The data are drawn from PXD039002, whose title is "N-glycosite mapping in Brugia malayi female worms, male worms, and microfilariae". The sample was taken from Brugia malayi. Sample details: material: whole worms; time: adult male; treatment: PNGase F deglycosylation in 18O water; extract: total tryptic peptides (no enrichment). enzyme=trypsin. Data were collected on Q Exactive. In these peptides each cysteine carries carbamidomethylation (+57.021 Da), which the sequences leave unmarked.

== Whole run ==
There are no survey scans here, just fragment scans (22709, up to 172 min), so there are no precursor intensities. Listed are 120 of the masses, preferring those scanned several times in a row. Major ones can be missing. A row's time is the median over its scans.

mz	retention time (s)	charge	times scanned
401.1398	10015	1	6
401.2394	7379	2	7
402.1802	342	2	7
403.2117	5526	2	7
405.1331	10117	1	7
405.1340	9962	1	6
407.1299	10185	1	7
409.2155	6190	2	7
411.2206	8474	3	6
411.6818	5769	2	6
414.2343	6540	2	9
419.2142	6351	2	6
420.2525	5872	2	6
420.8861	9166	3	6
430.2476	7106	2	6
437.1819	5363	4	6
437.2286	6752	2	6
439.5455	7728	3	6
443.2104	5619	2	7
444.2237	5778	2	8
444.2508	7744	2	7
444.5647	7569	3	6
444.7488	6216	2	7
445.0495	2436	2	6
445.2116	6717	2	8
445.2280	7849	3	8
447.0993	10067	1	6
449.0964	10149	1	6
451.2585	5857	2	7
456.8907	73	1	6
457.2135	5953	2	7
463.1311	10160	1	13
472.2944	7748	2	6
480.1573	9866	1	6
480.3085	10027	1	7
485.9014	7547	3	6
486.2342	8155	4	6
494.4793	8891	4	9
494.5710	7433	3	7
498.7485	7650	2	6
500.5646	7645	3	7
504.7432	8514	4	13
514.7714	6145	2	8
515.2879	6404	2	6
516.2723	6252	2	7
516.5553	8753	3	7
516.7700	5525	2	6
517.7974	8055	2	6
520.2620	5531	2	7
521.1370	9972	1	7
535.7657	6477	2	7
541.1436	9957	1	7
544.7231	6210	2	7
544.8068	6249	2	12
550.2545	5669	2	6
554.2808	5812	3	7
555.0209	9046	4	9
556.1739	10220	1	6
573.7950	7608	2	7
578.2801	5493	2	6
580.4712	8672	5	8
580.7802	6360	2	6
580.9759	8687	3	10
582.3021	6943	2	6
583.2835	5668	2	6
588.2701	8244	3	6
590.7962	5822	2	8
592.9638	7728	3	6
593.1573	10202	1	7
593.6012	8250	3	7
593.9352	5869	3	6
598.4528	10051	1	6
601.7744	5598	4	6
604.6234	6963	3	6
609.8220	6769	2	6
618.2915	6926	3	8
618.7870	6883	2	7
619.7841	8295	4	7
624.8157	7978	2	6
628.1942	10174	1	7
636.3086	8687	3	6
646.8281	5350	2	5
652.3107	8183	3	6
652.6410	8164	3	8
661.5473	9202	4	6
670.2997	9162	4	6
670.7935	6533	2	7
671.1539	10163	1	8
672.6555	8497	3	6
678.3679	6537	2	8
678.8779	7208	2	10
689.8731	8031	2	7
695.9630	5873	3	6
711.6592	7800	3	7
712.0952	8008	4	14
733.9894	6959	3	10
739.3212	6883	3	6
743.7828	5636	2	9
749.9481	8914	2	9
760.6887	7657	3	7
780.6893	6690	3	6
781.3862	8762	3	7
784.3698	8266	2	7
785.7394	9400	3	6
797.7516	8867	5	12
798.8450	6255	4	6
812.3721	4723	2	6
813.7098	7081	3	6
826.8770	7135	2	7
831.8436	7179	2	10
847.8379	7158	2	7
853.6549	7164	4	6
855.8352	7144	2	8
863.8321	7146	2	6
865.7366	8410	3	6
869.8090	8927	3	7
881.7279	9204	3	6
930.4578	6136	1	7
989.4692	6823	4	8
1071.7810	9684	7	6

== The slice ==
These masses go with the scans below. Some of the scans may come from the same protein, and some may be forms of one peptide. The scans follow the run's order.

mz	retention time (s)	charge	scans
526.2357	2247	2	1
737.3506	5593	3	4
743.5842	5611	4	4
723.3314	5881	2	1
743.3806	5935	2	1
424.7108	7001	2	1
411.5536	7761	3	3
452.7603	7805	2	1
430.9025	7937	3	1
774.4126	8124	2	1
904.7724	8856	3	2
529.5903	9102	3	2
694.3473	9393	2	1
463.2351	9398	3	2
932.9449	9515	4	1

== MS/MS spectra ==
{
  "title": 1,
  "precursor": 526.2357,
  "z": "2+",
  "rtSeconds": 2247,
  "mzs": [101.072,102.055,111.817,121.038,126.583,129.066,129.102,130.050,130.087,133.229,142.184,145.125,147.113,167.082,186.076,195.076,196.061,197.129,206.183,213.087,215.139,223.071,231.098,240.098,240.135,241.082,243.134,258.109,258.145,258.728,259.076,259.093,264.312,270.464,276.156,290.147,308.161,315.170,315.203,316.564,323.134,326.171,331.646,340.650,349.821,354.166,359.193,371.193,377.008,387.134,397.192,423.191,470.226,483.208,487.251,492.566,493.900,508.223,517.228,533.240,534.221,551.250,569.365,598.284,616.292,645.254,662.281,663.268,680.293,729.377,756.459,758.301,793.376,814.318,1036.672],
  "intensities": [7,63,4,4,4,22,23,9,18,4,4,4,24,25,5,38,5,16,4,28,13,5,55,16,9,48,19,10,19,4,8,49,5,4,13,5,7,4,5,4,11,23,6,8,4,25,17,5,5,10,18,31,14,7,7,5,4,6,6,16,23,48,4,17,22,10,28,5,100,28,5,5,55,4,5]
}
Leading candidate: EEIEQM(ox)EK, probability 0.99
From: BMA-NAP-1 (Bma-nap-1, A0A0K0J8P5)
Explained peaks: immonium Q at 101.07, a1 at 102.06, y1-H2O at 129.10, y1-NH3 at 130.09, y1 at 147.11, int EI-CO at 215.14, a2 at 231.10, int EQ-H2O at 240.10, b2-H2O at 241.08, int EI at 243.13, int EQ at 258.11, y2-H2O at 258.15, b2 at 259.09, y2 at 276.16, y5-H2O++ at 331.65, y5++ at 340.65, b3-H2O at 354.17, y3-CH4SO at 359.19, int IEQ at 371.19, y6++ at 397.19, y3 at 423.19, b4-H2O at 483.21, y4-CH4SO at 487.25, p-H2O++ at 517.23, y4-H2O at 533.24, y4-NH3 at 534.22, y4 at 551.25, y5-CH4SO at 616.29, y5-H2O at 662.28, y5-NH3 at 663.27, y5 at 680.29, y6-CH4SO at 729.38, b6-H2O at 758.30, y6 at 793.38

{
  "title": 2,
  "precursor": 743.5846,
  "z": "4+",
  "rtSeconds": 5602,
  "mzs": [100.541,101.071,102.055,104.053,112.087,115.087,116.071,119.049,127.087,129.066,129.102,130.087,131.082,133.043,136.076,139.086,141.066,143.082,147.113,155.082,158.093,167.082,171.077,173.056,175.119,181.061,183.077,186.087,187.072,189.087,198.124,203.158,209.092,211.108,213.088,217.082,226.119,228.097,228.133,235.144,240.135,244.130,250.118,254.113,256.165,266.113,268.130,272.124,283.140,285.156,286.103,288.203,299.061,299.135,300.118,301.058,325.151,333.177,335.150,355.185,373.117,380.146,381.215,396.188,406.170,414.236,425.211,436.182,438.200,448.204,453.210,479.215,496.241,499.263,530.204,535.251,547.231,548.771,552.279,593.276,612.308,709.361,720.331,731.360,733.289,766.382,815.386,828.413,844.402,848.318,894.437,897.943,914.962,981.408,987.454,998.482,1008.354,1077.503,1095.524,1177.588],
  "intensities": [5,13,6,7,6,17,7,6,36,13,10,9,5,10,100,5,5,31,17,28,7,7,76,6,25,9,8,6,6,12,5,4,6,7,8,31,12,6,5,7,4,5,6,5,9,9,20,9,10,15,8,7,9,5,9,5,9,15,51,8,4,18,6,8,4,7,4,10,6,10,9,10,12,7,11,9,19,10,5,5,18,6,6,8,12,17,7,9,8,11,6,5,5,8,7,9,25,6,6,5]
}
Leading candidate: no peptide assigned
Seems to contain ions of: TDYVCDGEPDCR/2 at m/z 743.78, with y1 at 175.12, b2 at 217.08, y2 at 335.15, b3 at 380.15, b4 at 479.22, y4 at 547.23, y6 at 733.29, y7 at 848.32, y8 at 1008.35

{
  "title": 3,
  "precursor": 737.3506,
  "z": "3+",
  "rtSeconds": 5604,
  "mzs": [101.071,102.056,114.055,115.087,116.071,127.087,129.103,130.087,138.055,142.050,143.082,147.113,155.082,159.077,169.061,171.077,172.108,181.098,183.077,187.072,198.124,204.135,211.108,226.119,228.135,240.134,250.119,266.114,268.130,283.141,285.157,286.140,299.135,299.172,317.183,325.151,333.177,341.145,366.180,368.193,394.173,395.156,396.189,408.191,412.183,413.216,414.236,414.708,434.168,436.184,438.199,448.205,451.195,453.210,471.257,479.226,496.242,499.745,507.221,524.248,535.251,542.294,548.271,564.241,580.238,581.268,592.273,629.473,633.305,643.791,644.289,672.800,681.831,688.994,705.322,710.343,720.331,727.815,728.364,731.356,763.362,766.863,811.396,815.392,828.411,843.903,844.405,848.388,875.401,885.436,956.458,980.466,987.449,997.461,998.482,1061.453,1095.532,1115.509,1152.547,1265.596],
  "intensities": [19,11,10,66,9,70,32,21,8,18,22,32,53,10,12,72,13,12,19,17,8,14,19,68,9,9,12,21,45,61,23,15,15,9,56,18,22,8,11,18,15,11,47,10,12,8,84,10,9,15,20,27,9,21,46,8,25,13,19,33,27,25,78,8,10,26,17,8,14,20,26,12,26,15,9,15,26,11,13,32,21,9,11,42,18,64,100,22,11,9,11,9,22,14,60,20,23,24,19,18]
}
Leading candidate: no peptide assigned

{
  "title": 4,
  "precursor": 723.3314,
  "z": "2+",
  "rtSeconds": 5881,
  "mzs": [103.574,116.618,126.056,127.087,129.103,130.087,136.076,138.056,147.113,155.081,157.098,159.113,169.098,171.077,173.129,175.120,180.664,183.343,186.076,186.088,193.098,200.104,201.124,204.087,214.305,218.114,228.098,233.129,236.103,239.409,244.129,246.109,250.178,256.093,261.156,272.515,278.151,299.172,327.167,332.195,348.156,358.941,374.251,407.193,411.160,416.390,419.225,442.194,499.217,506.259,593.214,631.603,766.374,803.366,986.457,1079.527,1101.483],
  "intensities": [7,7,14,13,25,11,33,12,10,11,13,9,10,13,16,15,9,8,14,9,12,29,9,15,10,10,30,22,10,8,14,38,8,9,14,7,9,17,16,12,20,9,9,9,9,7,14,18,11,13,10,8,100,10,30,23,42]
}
Leading candidate: SGTVDGYPYSSANK, probability 0.99
From: BMA-CYC-2.2 (Bma-cyc-2.2, A0A0K0J057)
Explained peaks: y1-H2O at 129.10, y1-NH3 at 130.09, immonium Y at 136.08, y1 at 147.11, int TV-CO at 173.13, int AN at 186.09, int TV at 201.12, a3 at 218.11, b3-H2O at 228.10, y2-NH3 at 244.13, b3 at 246.11, y2 at 261.16, b4-H2O at 327.17, y3 at 332.20, int PYS at 348.16, y4 at 419.23, b5-H2O at 442.19, b6-H2O at 499.22, y5 at 506.26, y7 at 766.37, y9 at 986.46, y10 at 1101.48

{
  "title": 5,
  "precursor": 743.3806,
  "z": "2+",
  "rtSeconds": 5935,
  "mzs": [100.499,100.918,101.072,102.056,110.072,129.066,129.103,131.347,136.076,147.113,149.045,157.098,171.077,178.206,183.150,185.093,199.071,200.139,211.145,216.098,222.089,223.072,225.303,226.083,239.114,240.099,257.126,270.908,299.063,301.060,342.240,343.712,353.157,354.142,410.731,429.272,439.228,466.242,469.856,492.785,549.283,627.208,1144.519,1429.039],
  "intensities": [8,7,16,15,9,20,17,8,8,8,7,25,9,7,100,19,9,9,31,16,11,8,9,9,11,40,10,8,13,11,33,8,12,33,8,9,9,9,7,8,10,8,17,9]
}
Leading candidate: QQNLTTNEQSPIL, probability 0.90
From: Bm10991 (Bm10991, A0A0K0IQ83)
Explained peaks: a1 at 101.07, immonium E at 102.06, b2-H2O at 239.11, b2-NH3 at 240.10, b2 at 257.13, y3 at 342.24, b3-H2O at 353.16, b3-NH3 at 354.14, y4 at 429.27, b4-H2O at 466.24, b10 at 1144.52

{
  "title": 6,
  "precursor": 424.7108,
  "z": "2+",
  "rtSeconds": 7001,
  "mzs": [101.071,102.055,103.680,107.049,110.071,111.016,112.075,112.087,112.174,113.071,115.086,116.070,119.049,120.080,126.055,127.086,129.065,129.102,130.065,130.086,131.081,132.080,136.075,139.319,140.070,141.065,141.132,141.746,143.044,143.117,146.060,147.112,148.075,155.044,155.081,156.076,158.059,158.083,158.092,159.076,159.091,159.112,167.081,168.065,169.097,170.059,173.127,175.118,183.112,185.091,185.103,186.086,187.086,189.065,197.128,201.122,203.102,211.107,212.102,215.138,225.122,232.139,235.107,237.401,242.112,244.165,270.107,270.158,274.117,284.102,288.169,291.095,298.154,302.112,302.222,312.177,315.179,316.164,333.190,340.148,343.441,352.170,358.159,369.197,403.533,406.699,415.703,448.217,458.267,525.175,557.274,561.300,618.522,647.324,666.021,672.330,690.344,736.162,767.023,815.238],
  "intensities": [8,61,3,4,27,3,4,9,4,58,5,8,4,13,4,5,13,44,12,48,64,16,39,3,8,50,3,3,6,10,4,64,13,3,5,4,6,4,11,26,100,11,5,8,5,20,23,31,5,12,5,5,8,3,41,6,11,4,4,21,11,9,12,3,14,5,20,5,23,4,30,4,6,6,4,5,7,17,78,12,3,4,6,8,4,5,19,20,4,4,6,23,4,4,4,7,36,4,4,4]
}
Leading candidate: GTEIDWK, probability 0.99
From: BMA-NAP-1 (Bma-nap-1, A0A0K0J8P5)
Explained peaks: immonium E at 102.06, y1-H2O at 129.10, y1-NH3 at 130.09, a2 at 131.08, b2-H2O at 141.07, y1 at 147.11, b2 at 159.08, immonium W at 159.09, b3-H2O at 270.11, y2-H2O at 315.18, y2-NH3 at 316.16, y2 at 333.19, int EID-H2O at 340.15, int EID at 358.16, p-H2O++ at 415.70, y3 at 448.22, y4 at 561.30, y5-H2O at 672.33, y5 at 690.34

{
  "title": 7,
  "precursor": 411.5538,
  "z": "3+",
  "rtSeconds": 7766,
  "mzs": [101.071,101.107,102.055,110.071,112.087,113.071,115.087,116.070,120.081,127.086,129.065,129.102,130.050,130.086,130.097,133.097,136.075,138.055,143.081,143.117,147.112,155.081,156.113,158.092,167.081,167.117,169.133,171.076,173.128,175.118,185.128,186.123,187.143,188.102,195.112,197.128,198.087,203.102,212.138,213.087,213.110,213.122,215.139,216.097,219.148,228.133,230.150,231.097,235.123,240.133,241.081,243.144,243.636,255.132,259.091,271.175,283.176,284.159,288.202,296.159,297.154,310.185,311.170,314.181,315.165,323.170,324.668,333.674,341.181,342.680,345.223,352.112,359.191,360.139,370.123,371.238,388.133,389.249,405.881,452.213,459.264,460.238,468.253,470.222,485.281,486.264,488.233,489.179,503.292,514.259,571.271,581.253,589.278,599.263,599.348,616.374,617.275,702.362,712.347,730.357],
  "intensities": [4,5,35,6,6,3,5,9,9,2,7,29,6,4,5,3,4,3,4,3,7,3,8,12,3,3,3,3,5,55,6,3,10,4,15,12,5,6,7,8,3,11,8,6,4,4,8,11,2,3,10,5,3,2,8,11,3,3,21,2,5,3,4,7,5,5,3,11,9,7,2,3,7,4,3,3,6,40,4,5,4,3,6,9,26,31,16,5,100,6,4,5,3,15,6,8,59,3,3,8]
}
Leading candidate: KTEEEINTLR, probability 0.99
From: Tumor protein D52 family protein (Bm3342, A0A4E9F2E1)
Explained peaks: a1 at 101.11, immonium E at 102.06, immonium R-NH3 at 112.09, y1-NH3 at 158.09, y1 at 175.12, y3-H2O++ at 186.12, int TL-CO at 187.14, int NT-CO at 188.10, int TL-H2O at 197.13, int NT-H2O at 198.09, int TE-CO at 203.10, b2-H2O at 212.14, int TE-H2O at 213.09, b2-NH3 at 213.12, int TL at 215.14, int NT at 216.10, int IN at 228.13, b2 at 230.15, int TE at 231.10, int EE-H2O at 241.08, y4-H2O++ at 243.14, y4-NH3++ at 243.64, int EE at 259.09, y2-NH3 at 271.18, y2 at 288.20, b3-H2O at 341.18, b3 at 359.19, int TEE at 360.14, int EEE-H2O at 370.12, y3-H2O at 371.24, int EEE at 388.13, y3 at 389.25, p-NH3+++ at 405.88, a4 at 460.24, b4-H2O at 470.22, y4-H2O at 485.28, y4-NH3 at 486.26, b4 at 488.23, int TEEE at 489.18, y4 at 503.29, a5 at 589.28, b5-H2O at 599.26, y5-NH3 at 599.35, y5 at 616.37, b5 at 617.28, a6 at 702.36, b6-H2O at 712.35, b6 at 730.36

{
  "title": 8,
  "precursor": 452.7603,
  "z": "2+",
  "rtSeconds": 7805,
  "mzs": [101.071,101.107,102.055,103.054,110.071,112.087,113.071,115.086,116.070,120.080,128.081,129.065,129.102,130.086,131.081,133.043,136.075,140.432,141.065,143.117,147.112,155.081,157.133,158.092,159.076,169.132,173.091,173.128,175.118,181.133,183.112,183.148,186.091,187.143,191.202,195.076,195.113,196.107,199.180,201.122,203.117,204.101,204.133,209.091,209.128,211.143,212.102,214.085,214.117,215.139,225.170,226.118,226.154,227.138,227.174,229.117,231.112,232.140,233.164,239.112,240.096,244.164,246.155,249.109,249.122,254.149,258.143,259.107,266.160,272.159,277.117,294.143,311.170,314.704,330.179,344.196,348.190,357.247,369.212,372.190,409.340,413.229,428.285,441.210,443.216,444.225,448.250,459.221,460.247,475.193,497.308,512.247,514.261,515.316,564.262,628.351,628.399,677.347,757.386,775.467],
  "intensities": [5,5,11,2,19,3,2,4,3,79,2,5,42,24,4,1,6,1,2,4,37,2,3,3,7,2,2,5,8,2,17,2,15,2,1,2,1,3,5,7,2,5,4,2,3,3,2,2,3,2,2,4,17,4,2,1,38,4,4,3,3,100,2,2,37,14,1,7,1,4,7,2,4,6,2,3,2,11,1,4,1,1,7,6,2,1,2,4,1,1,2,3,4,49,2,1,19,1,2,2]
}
Leading candidate: EFISALPK, probability 0.99
From: BMA-NAP-1 (Bma-nap-1, A0A0K0J8P5)
Explained peaks: immonium K at 101.11, a1 at 102.06, immonium F at 120.08, y1-H2O at 129.10, y1-NH3 at 130.09, int SA-CO at 131.08, int SA-H2O at 141.07, y1 at 147.11, int SA at 159.08, int IS-CO at 173.13, int IS-H2O at 183.11, int LP-CO at 183.15, int IS at 201.12, int LP at 211.14, y2-H2O at 226.15, y2-NH3 at 227.14, y2 at 244.16, a2 at 249.12, int ISA-H2O at 254.15, b2-H2O at 259.11, int ISA at 272.16, b2 at 277.12, y6++ at 314.70, int FIS-H2O at 330.18, int FIS at 348.19, y3 at 357.25, int SALP at 369.21, b3-H2O at 372.19, y4 at 428.29, b4-H2O at 459.22, y5-H2O at 497.31, y5 at 515.32, y6 at 628.40, y7 at 775.47

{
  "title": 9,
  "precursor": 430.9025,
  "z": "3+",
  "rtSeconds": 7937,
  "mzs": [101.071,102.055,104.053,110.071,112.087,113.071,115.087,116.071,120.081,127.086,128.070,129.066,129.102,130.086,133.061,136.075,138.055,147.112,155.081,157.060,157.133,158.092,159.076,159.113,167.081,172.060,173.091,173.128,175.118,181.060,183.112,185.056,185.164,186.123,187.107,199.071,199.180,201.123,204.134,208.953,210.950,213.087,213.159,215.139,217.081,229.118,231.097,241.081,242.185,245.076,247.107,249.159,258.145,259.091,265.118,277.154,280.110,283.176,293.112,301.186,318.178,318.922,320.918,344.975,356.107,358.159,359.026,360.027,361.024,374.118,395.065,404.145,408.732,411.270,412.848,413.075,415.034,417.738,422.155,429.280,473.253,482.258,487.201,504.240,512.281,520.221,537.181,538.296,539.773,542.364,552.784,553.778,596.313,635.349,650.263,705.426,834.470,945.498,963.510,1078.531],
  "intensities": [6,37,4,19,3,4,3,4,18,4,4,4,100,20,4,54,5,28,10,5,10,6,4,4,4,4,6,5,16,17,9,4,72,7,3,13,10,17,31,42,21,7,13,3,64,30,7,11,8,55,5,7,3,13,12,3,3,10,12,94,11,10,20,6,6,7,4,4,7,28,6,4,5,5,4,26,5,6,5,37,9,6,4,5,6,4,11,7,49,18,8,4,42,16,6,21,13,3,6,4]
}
Leading candidate: VLDEEYIKPGK, probability 0.99
From: Bm2042 (Bm1_31490, A0A0H5SR66)
Explained peaks: immonium E at 102.06, y1-H2O at 129.10, y1-NH3 at 130.09, immonium Y at 136.08, y1 at 147.11, a2 at 185.16, y2-H2O at 186.12, y2-NH3 at 187.11, y2 at 204.13, b2 at 213.16, y3-H2O at 283.18, y3 at 301.19, int DEE-H2O at 356.11, int LDE at 358.16, int DEE at 374.12, int EEY-H2O at 404.15, y7-H2O++ at 408.73, y4-H2O at 411.27, y7++ at 417.74, int EEY at 422.16, y4 at 429.28, y8-H2O++ at 473.25, y8++ at 482.26, int LDEE at 487.20, int DEEY at 537.18, y9++ at 539.77, y5 at 542.36, y10++ at 596.31, y6 at 705.43, y7 at 834.47, y8-H2O at 945.50, y8 at 963.51, y9 at 1078.53

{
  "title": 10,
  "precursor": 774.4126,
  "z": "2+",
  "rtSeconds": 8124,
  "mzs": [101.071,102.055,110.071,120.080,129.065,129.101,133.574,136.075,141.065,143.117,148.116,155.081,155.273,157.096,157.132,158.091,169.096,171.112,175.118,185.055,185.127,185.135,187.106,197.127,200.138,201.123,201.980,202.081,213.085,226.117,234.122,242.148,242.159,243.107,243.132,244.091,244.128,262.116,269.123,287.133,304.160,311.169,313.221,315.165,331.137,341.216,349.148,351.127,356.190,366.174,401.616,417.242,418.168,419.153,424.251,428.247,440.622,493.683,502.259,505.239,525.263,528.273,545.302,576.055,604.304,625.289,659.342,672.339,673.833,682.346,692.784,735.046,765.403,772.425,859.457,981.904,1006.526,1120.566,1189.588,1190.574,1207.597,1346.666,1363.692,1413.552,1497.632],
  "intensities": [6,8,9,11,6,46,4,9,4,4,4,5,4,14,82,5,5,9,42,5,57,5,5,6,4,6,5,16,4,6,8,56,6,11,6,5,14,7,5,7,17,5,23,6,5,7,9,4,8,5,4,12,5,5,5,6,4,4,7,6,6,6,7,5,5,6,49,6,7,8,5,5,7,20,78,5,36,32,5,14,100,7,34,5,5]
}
Leading candidate: AIGVSNFSINQIER, probability 0.99
From: Bm2042 (Bm1_31490, A0A0H5SR66)
Explained peaks: immonium Q at 101.07, immonium E at 102.06, immonium F at 120.08, int GV-CO at 129.10, int IG-CO at 143.12, int GV at 157.10, a2 at 157.13, y1-NH3 at 158.09, int VS-H2O at 169.10, int IG at 171.11, y1 at 175.12, b2 at 185.13, int VS at 187.11, int SI at 201.12, int SN at 202.08, int GVS-H2O at 226.12, int NF-CO at 234.12, b3 at 242.15, int NQ at 243.11, int IE at 243.13, int GVS at 244.13, int NF at 262.12, y2-NH3 at 287.13, y2 at 304.16, a4 at 313.22, int SIN at 315.17, int SNF-H2O at 331.14, b4 at 341.22, int SNF at 349.15, int INQ at 356.19, y3 at 417.24, b5 at 428.25, b6-NH3 at 525.26, y4-NH3 at 528.27, y4 at 545.30, y10++ at 604.30, y5 at 659.34, y12-NH3++ at 673.83, y12++ at 682.35, p-H2O++ at 765.40, y6 at 772.43, y7 at 859.46, y8 at 1006.53, y9 at 1120.57, y10-H2O at 1189.59, y10-NH3 at 1190.57, y10 at 1207.60, y12-NH3 at 1346.67, y12 at 1363.69

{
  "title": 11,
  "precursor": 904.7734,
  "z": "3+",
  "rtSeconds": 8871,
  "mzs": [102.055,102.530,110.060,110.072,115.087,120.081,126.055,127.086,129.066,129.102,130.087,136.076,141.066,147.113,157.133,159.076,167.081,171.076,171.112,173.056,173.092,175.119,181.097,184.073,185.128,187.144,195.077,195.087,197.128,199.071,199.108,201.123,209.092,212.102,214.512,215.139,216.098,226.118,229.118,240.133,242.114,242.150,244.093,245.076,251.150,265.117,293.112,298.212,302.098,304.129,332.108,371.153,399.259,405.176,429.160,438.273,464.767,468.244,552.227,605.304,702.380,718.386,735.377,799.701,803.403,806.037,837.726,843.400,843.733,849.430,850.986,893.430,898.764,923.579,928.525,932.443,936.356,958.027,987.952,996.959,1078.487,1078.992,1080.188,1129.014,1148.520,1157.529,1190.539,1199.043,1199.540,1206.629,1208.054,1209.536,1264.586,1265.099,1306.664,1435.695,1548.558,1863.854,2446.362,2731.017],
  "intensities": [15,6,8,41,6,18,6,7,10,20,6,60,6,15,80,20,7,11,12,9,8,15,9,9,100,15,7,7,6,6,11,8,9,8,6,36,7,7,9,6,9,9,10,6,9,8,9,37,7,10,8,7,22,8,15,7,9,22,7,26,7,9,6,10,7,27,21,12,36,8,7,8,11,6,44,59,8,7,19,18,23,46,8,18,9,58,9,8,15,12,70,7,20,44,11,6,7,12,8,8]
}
Leading candidate: AIITGTYEPTDDETNYPILHGYTK, probability 0.99
From: BMA-NAP-1 (Bma-nap-1, A0A0K0J8P5)
Explained peaks: immonium E at 102.06, immonium H at 110.07, y1-H2O at 129.10, y1-NH3 at 130.09, immonium Y at 136.08, int TG-H2O at 141.07, y1 at 147.11, a2 at 157.13, int TG at 159.08, int PT-CO at 171.11, int PT-H2O at 181.10, b2 at 185.13, int IT-CO at 187.14, int HG at 195.09, int IT-H2O at 197.13, int PT at 199.11, int IT at 215.14, int TN at 216.10, int DE at 245.08, int LH at 251.15, int TY at 265.12, int YE at 293.11, b3 at 298.21, int TDD at 332.11, b4 at 399.26, int PTDD at 429.16, b5-H2O at 438.27, y8++ at 464.77, y4 at 468.24, y5 at 605.30, b7-H2O at 702.38, y6 at 718.39, y22+++ at 843.40, y22+++ 13C at 843.73, b8 at 849.43, p-H2O+++ at 898.76, y8 at 928.53, y16++ at 932.44, y17-H2O++ at 987.95, y17++ at 996.96, y18++ at 1078.49, y18++ 13C at 1078.99, y19++ at 1129.01, y20-H2O++ at 1148.52, y20++ at 1157.53, y21-H2O++ at 1199.04, y21-NH3++ at 1199.54, y21++ at 1208.05, y22++ at 1264.59, y11 at 1306.66, y16 at 1863.85

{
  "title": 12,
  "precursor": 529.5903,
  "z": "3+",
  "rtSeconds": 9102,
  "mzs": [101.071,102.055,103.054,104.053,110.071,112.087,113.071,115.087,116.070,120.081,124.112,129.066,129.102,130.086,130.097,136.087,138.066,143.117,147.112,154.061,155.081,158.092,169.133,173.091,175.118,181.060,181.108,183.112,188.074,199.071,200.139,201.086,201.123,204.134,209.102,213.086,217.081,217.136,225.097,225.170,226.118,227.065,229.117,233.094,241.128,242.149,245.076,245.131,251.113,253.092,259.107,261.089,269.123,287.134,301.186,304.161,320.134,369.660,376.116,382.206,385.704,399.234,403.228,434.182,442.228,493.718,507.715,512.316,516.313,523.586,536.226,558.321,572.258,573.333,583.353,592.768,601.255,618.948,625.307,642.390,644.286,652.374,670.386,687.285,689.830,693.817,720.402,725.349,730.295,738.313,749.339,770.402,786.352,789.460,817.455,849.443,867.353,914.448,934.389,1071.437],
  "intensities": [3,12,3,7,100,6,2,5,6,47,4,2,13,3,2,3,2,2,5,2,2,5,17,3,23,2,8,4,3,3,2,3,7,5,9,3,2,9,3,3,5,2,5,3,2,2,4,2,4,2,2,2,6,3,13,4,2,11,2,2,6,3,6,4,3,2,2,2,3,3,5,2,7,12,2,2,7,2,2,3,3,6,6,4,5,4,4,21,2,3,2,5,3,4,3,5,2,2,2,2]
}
Leading candidate: HAEREDEFGLVER, probability 0.99
From: Bm10991 (Bm10991, A0A0K0IQ83)
Explained peaks: immonium E at 102.06, immonium H at 110.07, immonium R-NH3 at 112.09, immonium F at 120.08, y1-NH3 at 158.09, int AE-CO at 173.09, y1 at 175.12, a2 at 181.11, int AE at 201.09, int VE-CO at 201.12, b2 at 209.10, int ED-CO at 217.08, int ED-H2O at 227.07, int VE at 229.12, int ED at 245.08, y2-NH3 at 287.13, y2 at 304.16, b3-H2O at 320.13, b6++ at 369.66, y3 at 403.23, b7++ at 434.18, b8++ at 507.72, y4 at 516.31, p-H2O+++ at 523.59, b9++ at 536.23, y5 at 573.33, b10++ at 592.77, y10++ at 625.31, y11++ at 689.83, y6 at 720.40, y12++ at 725.35, b6 at 738.31, y7 at 849.44, b7 at 867.35, b9 at 1071.44
Probably mixed in: RLELASFPDSGLPGK/3 at m/z 529.62, with y1 at 147.11, y2 at 204.13, y3 at 301.19, b3 at 399.23, b4 at 512.32, y6 at 558.32, b5 at 583.35, b6 at 670.39, y8 at 770.40, b7 at 817.46

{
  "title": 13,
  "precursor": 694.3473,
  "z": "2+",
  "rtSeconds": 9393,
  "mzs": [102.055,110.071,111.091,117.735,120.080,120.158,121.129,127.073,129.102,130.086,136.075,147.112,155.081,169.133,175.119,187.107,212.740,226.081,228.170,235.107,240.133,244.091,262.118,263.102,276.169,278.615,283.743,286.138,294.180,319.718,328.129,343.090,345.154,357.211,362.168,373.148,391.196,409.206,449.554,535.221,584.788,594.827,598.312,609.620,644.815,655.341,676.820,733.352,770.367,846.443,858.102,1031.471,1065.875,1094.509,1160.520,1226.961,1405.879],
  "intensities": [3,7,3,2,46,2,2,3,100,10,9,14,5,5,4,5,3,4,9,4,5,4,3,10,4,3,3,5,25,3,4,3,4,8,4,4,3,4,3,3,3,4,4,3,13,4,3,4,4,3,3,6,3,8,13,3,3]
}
Leading candidate: VKENFDVFDFK, probability 0.99
From: Bm2042 (Bm1_31490, A0A0H5SR66)
Explained peaks: immonium E at 102.06, immonium F at 120.08, y1-H2O at 129.10, y1-NH3 at 130.09, y1 at 147.11, b2 at 228.17, y2-H2O at 276.17, y2 at 294.18, b3 at 357.21, int FDV at 362.17, y3-H2O at 391.20, y3 at 409.21, y10++ at 644.82, y5 at 655.34, b6 at 733.35, y6 at 770.37, y8 at 1031.47, b9 at 1094.51, y9 at 1160.52

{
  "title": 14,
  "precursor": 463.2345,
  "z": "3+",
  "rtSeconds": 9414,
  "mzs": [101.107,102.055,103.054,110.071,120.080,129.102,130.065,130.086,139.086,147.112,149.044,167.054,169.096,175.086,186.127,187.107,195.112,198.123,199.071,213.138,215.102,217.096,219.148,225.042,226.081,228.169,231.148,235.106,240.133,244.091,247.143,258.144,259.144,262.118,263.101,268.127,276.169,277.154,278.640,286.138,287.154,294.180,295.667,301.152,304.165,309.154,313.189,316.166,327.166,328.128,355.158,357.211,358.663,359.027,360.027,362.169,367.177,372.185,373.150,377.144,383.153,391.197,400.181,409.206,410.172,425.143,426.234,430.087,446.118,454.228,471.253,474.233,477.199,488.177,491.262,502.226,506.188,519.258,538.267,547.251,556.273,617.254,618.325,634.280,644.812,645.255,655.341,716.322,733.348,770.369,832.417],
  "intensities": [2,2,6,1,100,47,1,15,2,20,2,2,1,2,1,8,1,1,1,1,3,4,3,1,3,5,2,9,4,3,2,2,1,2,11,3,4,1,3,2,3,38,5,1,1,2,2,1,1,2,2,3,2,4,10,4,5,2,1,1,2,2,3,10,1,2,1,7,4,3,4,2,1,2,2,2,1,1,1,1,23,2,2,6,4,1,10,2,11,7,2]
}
The same neutral mass as scan 13, at another charge and at about the same time. The peaks in common include that scan's b3, b6, y1, y2, y3, y5, y6 and y10++.
Leading candidate: VKENFDVFDFK, probability 0.99
From: Bm2042 (Bm1_31490, A0A0H5SR66)
Explained peaks: immonium K at 101.11, immonium E at 102.06, immonium F at 120.08, y1-H2O at 129.10, y1-NH3 at 130.09, y1 at 147.11, int DV-CO at 187.11, int DV at 215.10, int VF-CO at 219.15, int EN-H2O at 226.08, b2 at 228.17, int FD-CO at 235.11, int KE-H2O at 240.13, int EN at 244.09, int VF at 247.14, int KE at 258.14, int NF at 262.12, int FD at 263.10, y2-H2O at 276.17, y2-NH3 at 277.15, y4++ at 278.64, y2 at 294.18, b5-NH3++ at 301.15, b3 at 357.21, b6-NH3++ at 358.66, int FDV at 362.17, b6++ at 367.18, int KEN at 372.19, int NFD at 377.14, y3-H2O at 391.20, y3 at 409.21, int FDF at 410.17, b4-NH3 at 454.23, b4 at 471.25, int DVFD at 477.20, int ENFD at 506.19, y4-H2O at 538.27, y4 at 556.27, b5 at 618.33, y10++ at 644.81, y5 at 655.34, b6-NH3 at 716.32, b6 at 733.35, y6 at 770.37, b7 at 832.42

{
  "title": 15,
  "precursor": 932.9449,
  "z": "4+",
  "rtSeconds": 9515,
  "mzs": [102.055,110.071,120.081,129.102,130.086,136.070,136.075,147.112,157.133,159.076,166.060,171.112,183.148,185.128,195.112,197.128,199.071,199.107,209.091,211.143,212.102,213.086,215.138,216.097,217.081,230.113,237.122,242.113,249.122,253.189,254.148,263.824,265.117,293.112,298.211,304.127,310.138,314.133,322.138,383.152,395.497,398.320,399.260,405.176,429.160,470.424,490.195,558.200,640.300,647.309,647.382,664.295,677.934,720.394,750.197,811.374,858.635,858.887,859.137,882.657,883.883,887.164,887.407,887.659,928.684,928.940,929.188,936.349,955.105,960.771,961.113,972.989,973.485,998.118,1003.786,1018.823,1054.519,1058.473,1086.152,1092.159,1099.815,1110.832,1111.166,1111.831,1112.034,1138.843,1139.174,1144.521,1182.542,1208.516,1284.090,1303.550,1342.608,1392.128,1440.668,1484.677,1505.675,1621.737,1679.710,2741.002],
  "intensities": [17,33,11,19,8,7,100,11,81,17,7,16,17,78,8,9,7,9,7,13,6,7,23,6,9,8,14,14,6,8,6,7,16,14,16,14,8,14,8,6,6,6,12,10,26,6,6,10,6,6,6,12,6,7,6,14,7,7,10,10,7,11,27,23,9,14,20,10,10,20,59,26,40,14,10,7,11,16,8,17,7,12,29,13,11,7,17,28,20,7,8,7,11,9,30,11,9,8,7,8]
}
Against scan 11, the neutral mass is about 1016.45 Da heavier. Recurring here: scan 11's b2, b3, b4 and y1. Moved by the same mass, divided by the ion's charge: scan 11's y4 to 1484.68 (y12 here), y8++ to 972.99 (y16++ here), y16++ to 1440.67 (y24++ here).
Leading candidate: AIITGTYEPTDDETNYPILHGYTKEEIEQMEK, probability 0.90
From: BMA-NAP-1 (Bma-nap-1, A0A0K0J8P5)
Explained peaks: immonium E at 102.06, immonium H at 110.07, y1-H2O at 129.10, y1-NH3 at 130.09, immonium Y at 136.08, y1 at 147.11, a2 at 157.13, b2 at 185.13, b3 at 298.21, int GTY-H2O at 304.13, int PTD at 314.13, int GTY at 322.14, b4 at 399.26, int PTDD at 429.16, int PTDDE at 558.20, y5 at 664.30, b7 at 720.39, y13++ at 811.37, y29++++ at 858.64, y29++++ 13C at 858.89, y29++++ 13C2 at 859.14, p-NH3++++ at 928.68, p-NH3++++ 13C at 928.94, p-NH3++++ 13C2 at 929.19, y24+++ at 960.77, y24+++ 13C at 961.11, y16++ at 972.99, y16++ 13C at 973.49, y25+++ at 1003.79, y17++ at 1054.52, y28+++ at 1110.83, y28+++ 13C at 1111.17, y29+++ at 1144.52, y21++ at 1284.09, y23++ at 1392.13, y24++ at 1440.67, y12 at 1484.68, b15 at 1621.74

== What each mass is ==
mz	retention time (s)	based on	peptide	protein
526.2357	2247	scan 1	EEIEQM(ox)EK	Bma-nap-1
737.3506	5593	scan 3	unknown	-
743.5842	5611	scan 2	unknown	-
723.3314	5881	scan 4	SGTVDGYPYSSANK	Bma-cyc-2.2
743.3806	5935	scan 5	QQNLTTNEQSPIL	Bm10991 (A0A0K0IQ83)
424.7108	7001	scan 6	GTEIDWK	Bma-nap-1
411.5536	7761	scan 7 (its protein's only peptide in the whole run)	KTEEEINTLR	Tumor protein D52 family protein (A0A4E9F2E1) (rests on one peptide)
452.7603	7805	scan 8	EFISALPK	Bma-nap-1
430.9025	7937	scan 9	VLDEEYIKPGK	Bm2042 (A0A0H5SR66)
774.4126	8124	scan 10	AIGVSNFSINQIER	Bm2042 (A0A0H5SR66)
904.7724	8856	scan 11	AIITGTYEPTDDETNYPILHGYTK	Bma-nap-1
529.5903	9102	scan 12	HAEREDEFGLVER	Bm10991 (A0A0K0IQ83)
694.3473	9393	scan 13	VKENFDVFDFK	Bm2042 (A0A0H5SR66)
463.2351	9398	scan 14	VKENFDVFDFK	Bm2042 (A0A0H5SR66)
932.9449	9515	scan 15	AIITGTYEPTDDETNYPILHGYTKEEIEQMEK	Bma-nap-1

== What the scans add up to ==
- Scans 1, 6, 8, 11 and 15: 5 peptides of BMA-NAP-1 (Bma-nap-1, A0A0K0J8P5). These scans cover residues 21-28, 75-106 and 207-213 of its 327 residues.
- Scans 5 and 12: 2 peptides of Bm10991 (Bm10991, A0A0K0IQ83). These scans cover residues 110-122 and 182-194 of its 194 residues.
- Scans 9, 10, 13 and 14: 3 peptides of Bm2042 (Bm1_31490, A0A0H5SR66). These scans cover residues 59-69, 149-162 and 270-280 of its 317 residues.